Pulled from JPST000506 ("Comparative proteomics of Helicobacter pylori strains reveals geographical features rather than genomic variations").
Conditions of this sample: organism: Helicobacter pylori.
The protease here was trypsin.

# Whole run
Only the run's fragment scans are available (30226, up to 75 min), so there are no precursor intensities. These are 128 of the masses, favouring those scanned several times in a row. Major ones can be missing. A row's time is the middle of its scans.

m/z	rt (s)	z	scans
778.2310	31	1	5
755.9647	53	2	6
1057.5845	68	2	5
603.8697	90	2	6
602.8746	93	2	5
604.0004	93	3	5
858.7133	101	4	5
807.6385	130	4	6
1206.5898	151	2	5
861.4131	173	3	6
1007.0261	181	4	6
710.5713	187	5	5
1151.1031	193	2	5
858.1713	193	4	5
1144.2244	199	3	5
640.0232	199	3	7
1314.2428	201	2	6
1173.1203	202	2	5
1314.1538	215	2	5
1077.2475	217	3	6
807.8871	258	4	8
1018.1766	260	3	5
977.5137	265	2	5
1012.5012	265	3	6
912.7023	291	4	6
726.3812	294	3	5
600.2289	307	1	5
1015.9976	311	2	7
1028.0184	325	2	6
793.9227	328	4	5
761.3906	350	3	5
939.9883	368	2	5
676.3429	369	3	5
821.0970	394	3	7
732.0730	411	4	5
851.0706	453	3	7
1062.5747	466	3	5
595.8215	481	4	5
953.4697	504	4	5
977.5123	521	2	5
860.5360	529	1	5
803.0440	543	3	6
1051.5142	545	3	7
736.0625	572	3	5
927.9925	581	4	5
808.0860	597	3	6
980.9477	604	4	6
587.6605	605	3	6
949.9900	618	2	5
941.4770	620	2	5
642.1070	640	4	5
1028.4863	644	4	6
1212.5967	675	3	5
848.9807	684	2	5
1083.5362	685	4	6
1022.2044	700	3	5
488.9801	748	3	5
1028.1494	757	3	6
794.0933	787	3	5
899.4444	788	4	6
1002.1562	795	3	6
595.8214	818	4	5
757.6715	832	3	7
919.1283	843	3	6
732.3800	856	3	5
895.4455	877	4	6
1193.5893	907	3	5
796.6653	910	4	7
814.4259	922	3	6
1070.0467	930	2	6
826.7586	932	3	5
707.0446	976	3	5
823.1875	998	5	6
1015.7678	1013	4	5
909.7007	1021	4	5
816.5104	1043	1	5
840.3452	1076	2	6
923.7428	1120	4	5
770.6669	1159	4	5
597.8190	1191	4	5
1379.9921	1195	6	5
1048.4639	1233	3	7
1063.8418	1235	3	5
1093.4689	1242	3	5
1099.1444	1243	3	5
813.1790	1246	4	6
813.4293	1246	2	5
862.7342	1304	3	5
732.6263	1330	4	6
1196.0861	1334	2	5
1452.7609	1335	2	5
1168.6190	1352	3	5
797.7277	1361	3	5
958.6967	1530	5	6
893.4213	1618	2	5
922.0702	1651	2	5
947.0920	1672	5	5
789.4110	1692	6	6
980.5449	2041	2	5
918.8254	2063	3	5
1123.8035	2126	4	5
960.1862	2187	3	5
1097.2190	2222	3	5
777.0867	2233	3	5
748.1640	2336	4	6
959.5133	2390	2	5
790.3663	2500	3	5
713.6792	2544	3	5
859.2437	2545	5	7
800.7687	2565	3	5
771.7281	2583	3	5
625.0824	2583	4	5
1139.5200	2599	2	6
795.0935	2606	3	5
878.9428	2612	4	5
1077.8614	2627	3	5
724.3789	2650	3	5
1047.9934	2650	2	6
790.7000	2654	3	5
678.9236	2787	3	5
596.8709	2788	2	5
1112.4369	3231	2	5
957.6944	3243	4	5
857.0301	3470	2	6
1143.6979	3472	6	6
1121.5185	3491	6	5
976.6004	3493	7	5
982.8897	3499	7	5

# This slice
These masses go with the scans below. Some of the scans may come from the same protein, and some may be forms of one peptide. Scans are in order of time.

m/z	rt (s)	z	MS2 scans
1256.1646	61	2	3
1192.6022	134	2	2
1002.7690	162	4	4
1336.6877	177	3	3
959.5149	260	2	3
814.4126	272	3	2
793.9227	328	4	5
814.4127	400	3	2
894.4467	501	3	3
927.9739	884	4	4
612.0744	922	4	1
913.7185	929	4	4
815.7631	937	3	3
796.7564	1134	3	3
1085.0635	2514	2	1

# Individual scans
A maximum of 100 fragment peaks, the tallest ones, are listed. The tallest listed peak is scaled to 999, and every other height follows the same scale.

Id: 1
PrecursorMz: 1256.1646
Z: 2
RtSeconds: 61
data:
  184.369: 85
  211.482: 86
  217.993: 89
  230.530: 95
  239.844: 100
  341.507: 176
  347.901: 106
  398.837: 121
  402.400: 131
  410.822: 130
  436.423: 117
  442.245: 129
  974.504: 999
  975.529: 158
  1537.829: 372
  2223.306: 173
Peptide call: SVRGDPASALLEILDPEQNIAFR
Posterior probability: 60%
From: Lon protease (lon, A0A6F8EKQ1), if the peptide is right
Fragment matches:
974.504,y(8)
1537.829,b(15)

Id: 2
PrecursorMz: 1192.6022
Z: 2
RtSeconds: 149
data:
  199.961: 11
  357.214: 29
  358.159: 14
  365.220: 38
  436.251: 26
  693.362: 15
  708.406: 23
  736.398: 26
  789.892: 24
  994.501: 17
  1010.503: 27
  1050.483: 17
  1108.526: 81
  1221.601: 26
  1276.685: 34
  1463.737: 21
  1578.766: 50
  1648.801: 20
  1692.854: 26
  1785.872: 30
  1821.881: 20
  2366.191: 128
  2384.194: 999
Peptide call: LSVGIEHEQDLLEDLEQAFAK
Posterior probability: 99%
From: Cystathionine gamma-synthase (ECC12_03140, A0A438PVM0)
Fragment matches:
2384.194,parent
1108.526,b(10)
1578.766,b(14)
365.220,y(3)
1276.685,y(11)
1785.872,y(15)
357.214,b(4)
1010.503,b(18)^2+
436.251,y(4)
736.398,b(7)
1221.601,b(11)
789.892,b(14)^2+
708.406,a(7)
1463.737,b(13)
1648.801,y(14)
693.362,y(6)
358.159,LED internal

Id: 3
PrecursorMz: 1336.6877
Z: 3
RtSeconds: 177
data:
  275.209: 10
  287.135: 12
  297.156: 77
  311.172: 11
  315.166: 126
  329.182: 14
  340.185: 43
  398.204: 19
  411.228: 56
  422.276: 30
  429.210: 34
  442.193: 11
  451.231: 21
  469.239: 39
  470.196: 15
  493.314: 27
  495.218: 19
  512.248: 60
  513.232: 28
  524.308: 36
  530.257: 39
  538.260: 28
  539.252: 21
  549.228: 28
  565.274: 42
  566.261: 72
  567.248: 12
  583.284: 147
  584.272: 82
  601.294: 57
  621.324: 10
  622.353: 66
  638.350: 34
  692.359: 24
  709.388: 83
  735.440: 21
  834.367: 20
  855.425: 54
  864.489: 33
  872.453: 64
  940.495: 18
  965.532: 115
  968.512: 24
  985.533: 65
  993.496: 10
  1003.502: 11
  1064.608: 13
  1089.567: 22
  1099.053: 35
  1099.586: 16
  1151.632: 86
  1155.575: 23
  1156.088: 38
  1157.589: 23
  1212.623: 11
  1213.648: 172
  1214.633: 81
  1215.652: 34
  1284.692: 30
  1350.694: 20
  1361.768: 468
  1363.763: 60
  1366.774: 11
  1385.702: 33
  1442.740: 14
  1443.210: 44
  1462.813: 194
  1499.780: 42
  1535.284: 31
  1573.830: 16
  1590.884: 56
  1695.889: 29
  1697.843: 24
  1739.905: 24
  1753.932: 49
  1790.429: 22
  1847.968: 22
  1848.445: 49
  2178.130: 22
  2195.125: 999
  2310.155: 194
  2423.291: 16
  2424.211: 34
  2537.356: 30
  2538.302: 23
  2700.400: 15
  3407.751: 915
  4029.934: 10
Peptide call: no confident match

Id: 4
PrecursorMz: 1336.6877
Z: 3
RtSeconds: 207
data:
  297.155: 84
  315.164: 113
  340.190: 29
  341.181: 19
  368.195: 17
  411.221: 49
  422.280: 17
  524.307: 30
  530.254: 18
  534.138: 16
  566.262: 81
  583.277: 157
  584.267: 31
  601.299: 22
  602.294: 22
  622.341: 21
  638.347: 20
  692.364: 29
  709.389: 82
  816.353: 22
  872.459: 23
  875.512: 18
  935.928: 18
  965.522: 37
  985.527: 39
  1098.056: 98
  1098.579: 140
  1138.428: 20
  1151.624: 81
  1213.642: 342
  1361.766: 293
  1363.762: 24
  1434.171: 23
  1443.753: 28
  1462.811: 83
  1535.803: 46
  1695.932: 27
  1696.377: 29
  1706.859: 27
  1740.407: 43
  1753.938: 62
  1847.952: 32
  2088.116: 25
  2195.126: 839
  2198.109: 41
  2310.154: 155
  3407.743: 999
Peptide call: unidentified

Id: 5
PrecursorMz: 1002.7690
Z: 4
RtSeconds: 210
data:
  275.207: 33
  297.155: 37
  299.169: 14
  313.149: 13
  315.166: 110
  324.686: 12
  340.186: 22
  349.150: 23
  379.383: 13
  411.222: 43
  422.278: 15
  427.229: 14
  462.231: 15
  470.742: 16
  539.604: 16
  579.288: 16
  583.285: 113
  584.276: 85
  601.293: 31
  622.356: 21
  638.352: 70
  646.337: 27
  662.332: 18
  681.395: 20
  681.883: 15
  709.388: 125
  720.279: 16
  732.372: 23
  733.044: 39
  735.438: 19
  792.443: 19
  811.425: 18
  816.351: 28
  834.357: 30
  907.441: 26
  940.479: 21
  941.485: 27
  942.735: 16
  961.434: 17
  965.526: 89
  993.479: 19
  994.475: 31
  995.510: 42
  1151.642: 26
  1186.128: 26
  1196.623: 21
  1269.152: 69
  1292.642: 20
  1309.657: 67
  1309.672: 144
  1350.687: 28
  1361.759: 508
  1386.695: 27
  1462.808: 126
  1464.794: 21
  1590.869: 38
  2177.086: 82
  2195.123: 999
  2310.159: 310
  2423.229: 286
Peptide call: no reliable match

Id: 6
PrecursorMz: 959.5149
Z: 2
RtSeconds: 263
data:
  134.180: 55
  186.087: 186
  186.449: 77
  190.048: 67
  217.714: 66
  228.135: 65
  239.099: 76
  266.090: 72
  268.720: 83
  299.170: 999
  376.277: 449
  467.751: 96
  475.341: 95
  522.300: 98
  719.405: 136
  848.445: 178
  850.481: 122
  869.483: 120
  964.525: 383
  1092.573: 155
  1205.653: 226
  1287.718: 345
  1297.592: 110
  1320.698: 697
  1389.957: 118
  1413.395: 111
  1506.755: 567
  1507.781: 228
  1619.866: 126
Peptide call: NALLWDLQNGLSALYAR
Posterior probability: 99%
From: COG3014 family protein (HG562_00110, A0AAE7PKV9)
Fragment matches:
299.170,b(3)
1320.698,y(12)
1506.755,y(13)
964.525,y(9)
1205.653,y(11)
186.087,b(2)
1092.573,y(10)
1619.866,y(14)
850.481,y(8)
522.300,y(4)

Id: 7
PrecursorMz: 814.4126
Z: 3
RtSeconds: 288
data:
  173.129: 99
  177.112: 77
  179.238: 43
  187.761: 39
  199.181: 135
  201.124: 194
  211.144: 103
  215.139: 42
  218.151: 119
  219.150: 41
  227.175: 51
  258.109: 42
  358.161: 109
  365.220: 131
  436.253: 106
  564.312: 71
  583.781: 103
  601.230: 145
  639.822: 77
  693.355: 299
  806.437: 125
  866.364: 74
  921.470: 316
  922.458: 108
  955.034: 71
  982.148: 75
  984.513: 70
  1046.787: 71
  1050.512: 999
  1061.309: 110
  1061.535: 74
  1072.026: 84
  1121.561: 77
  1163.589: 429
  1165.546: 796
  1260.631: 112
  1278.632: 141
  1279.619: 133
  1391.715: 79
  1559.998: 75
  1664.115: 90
Peptide call: LSVGIEH[+57.0215]EQDLLEDLEQAFAK
Posterior probability: 40%
Next best: LSVGIEHE[+57.0215]QDLLEDLEQAFAK, 15%; LSVGIE[+57.0215]HEQDLLEDLEQAFAK, 10%
From: Cystathionine gamma-synthase (ECC12_03140, A0A438PVM0), if the peptide is right
Fragment matches (top candidate):
1050.512,b(9)
1165.546,b(10)
1163.589,y(10)
921.470,y(8)
693.355,y(6)
201.124,b(2)
1278.632,b(11)
199.181,LL-CO internal
365.220,y(3)
806.437,y(7)
218.151,y(2)
1260.631,b(11)-H2O
358.161,LED internal
922.458,b(8)
436.253,y(4)
173.129,a(2)
1391.715,b(12)
639.822,b(11)^2+
564.312,y(5)
227.175,LL internal
258.109,EQ internal

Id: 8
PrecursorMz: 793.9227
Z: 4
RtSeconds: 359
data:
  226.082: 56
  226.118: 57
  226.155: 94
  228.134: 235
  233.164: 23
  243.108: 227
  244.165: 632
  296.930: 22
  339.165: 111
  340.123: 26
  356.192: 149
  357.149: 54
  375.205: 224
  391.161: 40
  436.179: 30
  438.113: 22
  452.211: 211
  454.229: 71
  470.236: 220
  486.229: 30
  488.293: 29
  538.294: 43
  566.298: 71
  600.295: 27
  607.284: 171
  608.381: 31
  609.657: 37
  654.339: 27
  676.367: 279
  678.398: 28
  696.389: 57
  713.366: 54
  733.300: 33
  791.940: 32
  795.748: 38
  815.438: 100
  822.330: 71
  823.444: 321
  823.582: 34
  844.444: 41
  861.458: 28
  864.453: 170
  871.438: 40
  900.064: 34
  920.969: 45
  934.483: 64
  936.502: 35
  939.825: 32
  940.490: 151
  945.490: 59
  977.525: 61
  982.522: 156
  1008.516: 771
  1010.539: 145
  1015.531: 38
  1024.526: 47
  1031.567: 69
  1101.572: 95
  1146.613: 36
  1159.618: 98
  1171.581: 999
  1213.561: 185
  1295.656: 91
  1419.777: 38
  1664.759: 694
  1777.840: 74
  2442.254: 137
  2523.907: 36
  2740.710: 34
Peptide call: INQNLFLQGLRDKYNALYGQFSTLMPK
Posterior probability: 90%
From: LPP20 family lipoprotein (ECC12_00550, A0A438QEL2)
Fragment matches:
1171.581,y(10)
1008.516,y(9)
244.165,y(2)
823.444,y(7)
676.367,y(6)
228.134,b(2)
243.108,NQ internal
375.205,y(3)
470.236,b(4)
982.522,y(25)^3+
356.192,b(3)
1010.539,b(9)-H2O
339.165,b(3)-NH3
1101.572,y(19)^2+
226.155,y(2)-H2O
566.298,b(5)-NH3
357.149,NQN internal
713.366,b(6)-NH3
936.502,b(16)-NH3^2+
939.825,y(24)^3+
488.293,y(4)

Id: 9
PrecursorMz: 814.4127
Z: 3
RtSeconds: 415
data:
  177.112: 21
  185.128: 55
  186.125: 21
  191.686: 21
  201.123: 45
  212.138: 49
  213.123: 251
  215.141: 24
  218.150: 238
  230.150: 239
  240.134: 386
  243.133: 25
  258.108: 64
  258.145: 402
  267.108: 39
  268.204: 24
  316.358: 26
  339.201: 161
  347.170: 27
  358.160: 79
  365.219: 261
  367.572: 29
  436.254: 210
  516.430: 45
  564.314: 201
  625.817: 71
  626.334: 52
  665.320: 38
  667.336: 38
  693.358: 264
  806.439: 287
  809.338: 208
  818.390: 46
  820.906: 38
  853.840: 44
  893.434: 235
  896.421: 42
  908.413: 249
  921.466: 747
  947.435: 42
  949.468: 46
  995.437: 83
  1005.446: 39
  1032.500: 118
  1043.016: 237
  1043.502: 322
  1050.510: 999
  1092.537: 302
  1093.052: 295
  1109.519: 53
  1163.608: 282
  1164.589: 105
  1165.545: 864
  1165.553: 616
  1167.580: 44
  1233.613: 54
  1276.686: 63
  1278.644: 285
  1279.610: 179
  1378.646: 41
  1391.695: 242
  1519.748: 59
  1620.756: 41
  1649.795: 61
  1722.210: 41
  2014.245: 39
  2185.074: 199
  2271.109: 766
Compared with scan 2, the neutral mass is about 57.03 Da heavier. The peaks in common include that scan's y(3), y(4), y(6) and y(11). Moved by the same mass, divided by the ion's charge: scan 2's b(10) to 1165.545, b(11) to 1278.644, b(14)^2+ to 818.390.
Peptide call: [+57.0215]-LSVGIEHEQDLLEDLEQAFAK
Posterior probability: 65%
From: Cystathionine gamma-synthase (ECC12_03140, A0A438PVM0), if the peptide is right
Fragment matches:
1050.510,b(9)
1165.545,b(10)
2271.109,y(20)
921.466,y(8)
258.145,b(2)
240.134,b(2)-H2O
1092.537,y(19)^2+
806.439,y(7)
1278.644,b(11)
1163.608,y(10)
693.358,y(6)
365.219,y(3)
1391.695,b(12)
230.150,a(2)
218.150,y(2)
1043.016,y(18)^2+
893.434,y(15)^2+
436.254,y(4)
564.314,y(5)
339.201,b(3)-H2O
1032.500,b(9)-H2O
358.160,LED internal
258.108,EQ internal
1276.686,y(11)
1519.748,y(13)
818.390,b(14)^2+
201.123,y(2)-NH3
267.108,EH internal
347.170,QAF internal
243.133,IE internal

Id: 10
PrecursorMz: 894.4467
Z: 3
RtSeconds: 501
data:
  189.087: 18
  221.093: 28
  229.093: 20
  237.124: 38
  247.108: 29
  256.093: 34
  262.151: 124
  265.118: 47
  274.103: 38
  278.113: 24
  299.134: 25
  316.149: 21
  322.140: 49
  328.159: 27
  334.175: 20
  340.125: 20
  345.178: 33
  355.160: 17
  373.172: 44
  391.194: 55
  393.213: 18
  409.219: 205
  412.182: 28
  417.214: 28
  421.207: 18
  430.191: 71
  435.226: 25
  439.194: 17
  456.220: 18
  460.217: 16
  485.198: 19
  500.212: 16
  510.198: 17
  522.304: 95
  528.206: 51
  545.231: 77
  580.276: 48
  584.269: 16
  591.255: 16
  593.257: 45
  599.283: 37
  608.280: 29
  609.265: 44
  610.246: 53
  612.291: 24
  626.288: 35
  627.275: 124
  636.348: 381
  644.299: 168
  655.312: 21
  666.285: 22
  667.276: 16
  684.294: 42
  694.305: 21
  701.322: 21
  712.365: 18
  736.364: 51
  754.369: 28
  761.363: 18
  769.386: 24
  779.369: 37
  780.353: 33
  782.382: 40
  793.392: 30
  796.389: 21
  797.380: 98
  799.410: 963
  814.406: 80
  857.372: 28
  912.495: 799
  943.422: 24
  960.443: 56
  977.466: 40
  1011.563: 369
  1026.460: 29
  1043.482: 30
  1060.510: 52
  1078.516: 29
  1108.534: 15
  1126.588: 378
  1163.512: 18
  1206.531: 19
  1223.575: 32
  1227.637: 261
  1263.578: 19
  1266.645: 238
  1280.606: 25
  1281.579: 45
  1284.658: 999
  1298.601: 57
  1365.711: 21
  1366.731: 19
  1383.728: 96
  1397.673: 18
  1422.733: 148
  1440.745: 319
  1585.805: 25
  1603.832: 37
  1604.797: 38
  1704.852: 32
Peptide call: STQNNVGLYTYGVGTDVLYNIFSR
Posterior probability: 99%
From: Adhesin (alpA, A0PAR8)
Fragment matches:
1284.658,y(11)
799.410,y(6)
912.495,y(7)
636.348,y(5)
1126.588,y(9)
1011.563,y(8)
1440.745,y(13)
1227.637,y(10)
1266.645,y(11)-H2O
409.219,y(3)
644.299,b(6)
1422.733,y(13)-H2O
262.151,y(2)
627.275,b(6)-NH3
797.380,b(8)-NH3
1383.728,y(12)
522.304,y(4)
814.406,b(8)
545.231,b(5)
1298.601,b(12)
960.443,b(9)-NH3
1060.510,b(10)-H2O
528.206,b(5)-NH3
322.140,TYG internal
265.118,YT internal
1281.579,b(12)-NH3
373.172,VGTD internal
684.294,b(7)-NH3
977.466,b(9)
782.382,y(6)-NH3
237.124,YT-CO internal
274.103,GTD internal
626.288,b(6)-H2O
256.093,GTD-H2O internal
1223.575,b(11)-H2O
1704.852,y(15)
1078.516,b(10)
247.108,YT-H2O internal
221.093,YG internal
299.134,b(3)-H2O
1585.805,y(14)-H2O
435.226,GLYT internal
278.113,YN internal
796.389,b(8)-H2O
1365.711,y(12)-H2O
701.322,b(7)
316.149,TDV internal
229.093,NN internal
334.175,GLY internal
189.087,b(2)
456.220,QNNV internal
712.365,y(13)-NH3^2+
421.207,TYGV internal
1397.673,b(13)

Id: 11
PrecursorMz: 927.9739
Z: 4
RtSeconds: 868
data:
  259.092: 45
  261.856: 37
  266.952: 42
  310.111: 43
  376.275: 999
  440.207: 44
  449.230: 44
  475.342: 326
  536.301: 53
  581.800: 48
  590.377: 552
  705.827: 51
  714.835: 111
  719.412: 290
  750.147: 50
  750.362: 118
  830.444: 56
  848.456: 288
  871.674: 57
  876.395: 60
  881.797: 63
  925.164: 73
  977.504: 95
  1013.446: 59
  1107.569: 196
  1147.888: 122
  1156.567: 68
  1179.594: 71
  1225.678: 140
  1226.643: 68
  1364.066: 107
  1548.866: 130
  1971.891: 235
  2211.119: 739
Peptide call: DHGLLTIVDNTFATPYC[+57.0215]QNPLLLGADIVAH[+57.0215]SGTK
Posterior probability: 25%
Next best: DHGLLTIVDNTFATPYC[+57.0215]QNPLLLGADIVAHSGTK[+57.0215], 5%; DHGLLTIVDNTFATPYC[+57.0215]QNPLLLGAD[+57.0215]IVAHSGTK, 5%
From: Cystathionine gamma-synthase (ECC12_03140, A0A438PVM0), if the peptide is right
Fragment matches (top candidate):
2211.119,y(20)
1548.866,y(15)
1179.594,b(11)
1156.567,y(21)^2+
581.800,b(11)-NH3^2+
310.111,b(3)

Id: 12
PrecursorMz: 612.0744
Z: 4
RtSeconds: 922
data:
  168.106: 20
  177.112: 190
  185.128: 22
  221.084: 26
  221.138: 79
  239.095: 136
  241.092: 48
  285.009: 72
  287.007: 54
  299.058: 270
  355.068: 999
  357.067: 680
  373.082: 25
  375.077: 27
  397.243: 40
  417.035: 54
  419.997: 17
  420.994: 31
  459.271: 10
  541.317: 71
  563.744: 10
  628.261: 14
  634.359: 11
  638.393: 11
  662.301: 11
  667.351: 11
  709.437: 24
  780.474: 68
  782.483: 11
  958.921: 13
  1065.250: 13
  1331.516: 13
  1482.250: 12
Peptide call: ALEDNDDPNRIADLIAAALH[+57.0215]LK
Posterior probability: 35%
From: Lon protease (lon, A0A6F8EKQ1), if the peptide is right
Fragment matches:
780.474,y(7)
709.437,y(6)
185.128,b(2)
638.393,y(5)

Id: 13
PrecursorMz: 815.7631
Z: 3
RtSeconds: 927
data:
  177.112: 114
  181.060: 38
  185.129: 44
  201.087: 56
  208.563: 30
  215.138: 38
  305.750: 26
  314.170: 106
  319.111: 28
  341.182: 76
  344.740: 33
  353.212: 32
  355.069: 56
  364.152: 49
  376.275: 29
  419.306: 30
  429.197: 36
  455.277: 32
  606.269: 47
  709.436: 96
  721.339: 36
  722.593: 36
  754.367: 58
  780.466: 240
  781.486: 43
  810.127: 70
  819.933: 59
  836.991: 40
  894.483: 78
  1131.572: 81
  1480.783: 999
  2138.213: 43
Peptide call: ALEDNDDPNRIADLIAAALH[+57.0215]LK
Posterior probability: 35%
From: Lon protease (lon, A0A6F8EKQ1), if the peptide is right
Fragment matches:
780.466,y(7)
314.170,b(3)
709.436,y(6)
185.129,b(2)
836.991,y(15)^2+
429.197,b(4)

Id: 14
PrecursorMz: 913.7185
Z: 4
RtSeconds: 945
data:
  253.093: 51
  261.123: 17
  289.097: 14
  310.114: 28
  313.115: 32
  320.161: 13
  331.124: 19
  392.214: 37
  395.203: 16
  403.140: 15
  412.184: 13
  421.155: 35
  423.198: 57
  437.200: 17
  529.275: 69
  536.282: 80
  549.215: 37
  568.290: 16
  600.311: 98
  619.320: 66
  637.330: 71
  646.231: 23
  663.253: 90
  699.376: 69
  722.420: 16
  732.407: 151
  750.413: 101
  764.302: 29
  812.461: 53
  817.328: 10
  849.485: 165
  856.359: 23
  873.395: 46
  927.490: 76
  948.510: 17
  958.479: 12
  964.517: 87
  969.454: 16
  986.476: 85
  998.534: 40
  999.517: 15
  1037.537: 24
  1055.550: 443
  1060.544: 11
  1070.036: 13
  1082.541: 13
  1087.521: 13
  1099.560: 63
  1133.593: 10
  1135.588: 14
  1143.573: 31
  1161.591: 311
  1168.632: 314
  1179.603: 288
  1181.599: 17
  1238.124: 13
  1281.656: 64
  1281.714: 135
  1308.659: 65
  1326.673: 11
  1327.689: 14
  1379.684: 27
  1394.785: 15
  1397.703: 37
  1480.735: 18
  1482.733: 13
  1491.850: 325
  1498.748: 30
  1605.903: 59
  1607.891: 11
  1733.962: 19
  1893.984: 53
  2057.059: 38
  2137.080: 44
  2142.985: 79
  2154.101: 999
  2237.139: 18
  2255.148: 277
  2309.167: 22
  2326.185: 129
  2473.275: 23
Peptide call: DHGLLTIVDNTFATPYC[+57.0215]QNPLLLGADIVAHSGTK
Posterior probability: 98%
From: Cystathionine gamma-synthase (ECC12_03140, A0A438PVM0)
Fragment matches:
2154.101,y(20)
1055.550,y(11)
1491.850,y(15)
1168.632,y(12)
1161.591,b(11)-H2O
1179.603,b(11)
2255.148,y(21)
849.485,b(8)
732.407,b(7)-H2O
1281.714,y(13)
2326.185,y(22)
750.413,b(7)
600.311,y(6)
663.253,PYC[+57.0215]QN internal
964.517,b(9)
536.282,b(5)
2142.985,b(19)-H2O
927.490,y(9)
637.330,b(6)
529.275,y(5)
699.376,y(7)
619.320,b(6)-H2O
1308.659,b(12)-H2O
1605.903,y(16)
423.198,b(4)
1893.984,y(18)
812.461,y(8)
253.093,b(2)
2137.080,y(20)-NH3
998.534,y(10)
2057.059,y(19)
1397.703,b(13)
392.214,y(4)
549.215,PYC[+57.0215]Q internal
421.155,PYC[+57.0215] internal
313.115,DNT-H2O internal
1498.748,b(14)
310.114,b(3)
1379.684,b(13)-H2O
1037.537,y(11)-H2O
2473.275,y(23)
2309.167,y(22)-NH3
331.124,DNT internal
1733.962,y(17)
2237.139,y(21)-H2O
1480.735,b(14)-H2O
261.123,PY internal
395.203,a(4)
722.420,a(7)
403.140,C[+57.0215]QN internal
1394.785,y(14)
289.097,C[+57.0215]Q internal
320.161,TFA internal
1326.673,b(12)
1060.544,b(10)-H2O

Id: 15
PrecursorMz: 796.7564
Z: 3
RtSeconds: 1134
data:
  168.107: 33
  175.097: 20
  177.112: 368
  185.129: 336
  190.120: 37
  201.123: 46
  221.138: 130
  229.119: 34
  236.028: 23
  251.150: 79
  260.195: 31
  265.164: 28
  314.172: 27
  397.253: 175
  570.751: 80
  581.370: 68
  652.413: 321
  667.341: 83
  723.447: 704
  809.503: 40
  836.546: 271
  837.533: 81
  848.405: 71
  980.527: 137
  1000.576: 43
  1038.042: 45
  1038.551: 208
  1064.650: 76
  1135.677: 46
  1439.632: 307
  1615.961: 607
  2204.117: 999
Peptide call: ALEDNDDPNRIADLIAAALHLK
Posterior probability: 99%
From: Lon protease (lon, A0A6F8EKQ1)
Fragment matches:
2204.117,y(20)
723.447,y(7)
1615.961,y(15)
185.129,b(2)
652.413,y(6)
1439.632,b(13)
836.546,y(8)
397.253,y(3)
980.527,y(18)^2+
570.751,b(10)^2+
251.150,LH internal
1064.650,y(10)
581.370,y(5)
201.123,DL-CO internal
1135.677,y(11)
1038.042,y(19)^2+
229.119,DL internal
260.195,y(2)
314.172,b(3)

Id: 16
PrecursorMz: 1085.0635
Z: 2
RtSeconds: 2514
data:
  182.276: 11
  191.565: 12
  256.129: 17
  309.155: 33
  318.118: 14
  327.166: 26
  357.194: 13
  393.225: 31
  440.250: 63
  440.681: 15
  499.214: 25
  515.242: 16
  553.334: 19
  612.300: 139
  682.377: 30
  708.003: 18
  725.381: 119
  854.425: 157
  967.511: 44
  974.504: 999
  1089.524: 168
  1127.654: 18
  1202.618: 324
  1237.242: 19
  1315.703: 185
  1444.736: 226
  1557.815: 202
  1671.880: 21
Peptide call: GDPASALLEILDPEQNIAFR
Posterior probability: 90%
From: Lon protease (lon, A0A6F8EKQ1)
Fragment matches:
974.504,y(8)
1202.618,y(10)
1444.736,y(12)
1557.815,y(13)
1315.703,y(11)
1089.524,y(9)
854.425,b(9)
612.300,b(7)
725.381,b(8)
440.250,PASAL internal
967.511,b(10)
393.225,y(3)
327.166,PASA internal
499.214,b(6)
553.334,PASALL internal
256.129,PAS internal

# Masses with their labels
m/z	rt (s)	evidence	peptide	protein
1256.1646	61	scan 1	SVRGDPASALLEILDPEQNIAFR (uncertain)	lon, if the peptide is right
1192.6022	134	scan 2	LSVGIEHEQDLLEDLEQAFAK	Cystathionine gamma-synthase (A0A438PVM0)
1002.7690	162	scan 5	unlabelled	-
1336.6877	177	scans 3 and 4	unlabelled	-
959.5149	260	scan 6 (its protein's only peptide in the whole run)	NALLWDLQNGLSALYAR	COG3014 family protein (A0AAE7PKV9) (rests on one peptide)
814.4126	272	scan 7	LSVGIEH[+57.0215]EQDLLEDLEQAFAK (only a guess)	Cystathionine gamma-synthase (A0A438PVM0), if the peptide is right
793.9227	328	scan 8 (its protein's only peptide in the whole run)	INQNLFLQGLRDKYNALYGQFSTLMPK	LPP20 family lipoprotein (A0A438QEL2) (rests on one peptide)
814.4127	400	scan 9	[+57.0215]-LSVGIEHEQDLLEDLEQAFAK (uncertain)	Cystathionine gamma-synthase (A0A438PVM0), if the peptide is right
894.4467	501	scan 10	STQNNVGLYTYGVGTDVLYNIFSR	alpA
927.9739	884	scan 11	DHGLLTIVDNTFATPYC[+57.0215]QNPLLLGADIVAH[+57.0215]SGTK (only a guess)	Cystathionine gamma-synthase (A0A438PVM0), if the peptide is right
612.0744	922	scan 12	ALEDNDDPNRIADLIAAALH[+57.0215]LK (only a guess)	lon, if the peptide is right
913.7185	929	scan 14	DHGLLTIVDNTFATPYC[+57.0215]QNPLLLGADIVAHSGTK	Cystathionine gamma-synthase (A0A438PVM0)
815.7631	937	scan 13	ALEDNDDPNRIADLIAAALH[+57.0215]LK (only a guess)	lon, if the peptide is right
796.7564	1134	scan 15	ALEDNDDPNRIADLIAAALHLK	lon
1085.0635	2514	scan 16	GDPASALLEILDPEQNIAFR	lon

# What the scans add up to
- Scans 2 and 14: 2 peptides of Cystathionine gamma-synthase (ECC12_03140, A0A438PVM0). These scans cover residues 162-195 and 358-378 of its 380 residues. Scans 7, 9 and 11 may belong here too.
- Scans 15 and 16: 2 peptides of Lon protease (lon, A0A6F8EKQ1). These scans cover residues 153-174 and 445-464 of its 834 residues. Scans 1, 12 and 13 may belong here too.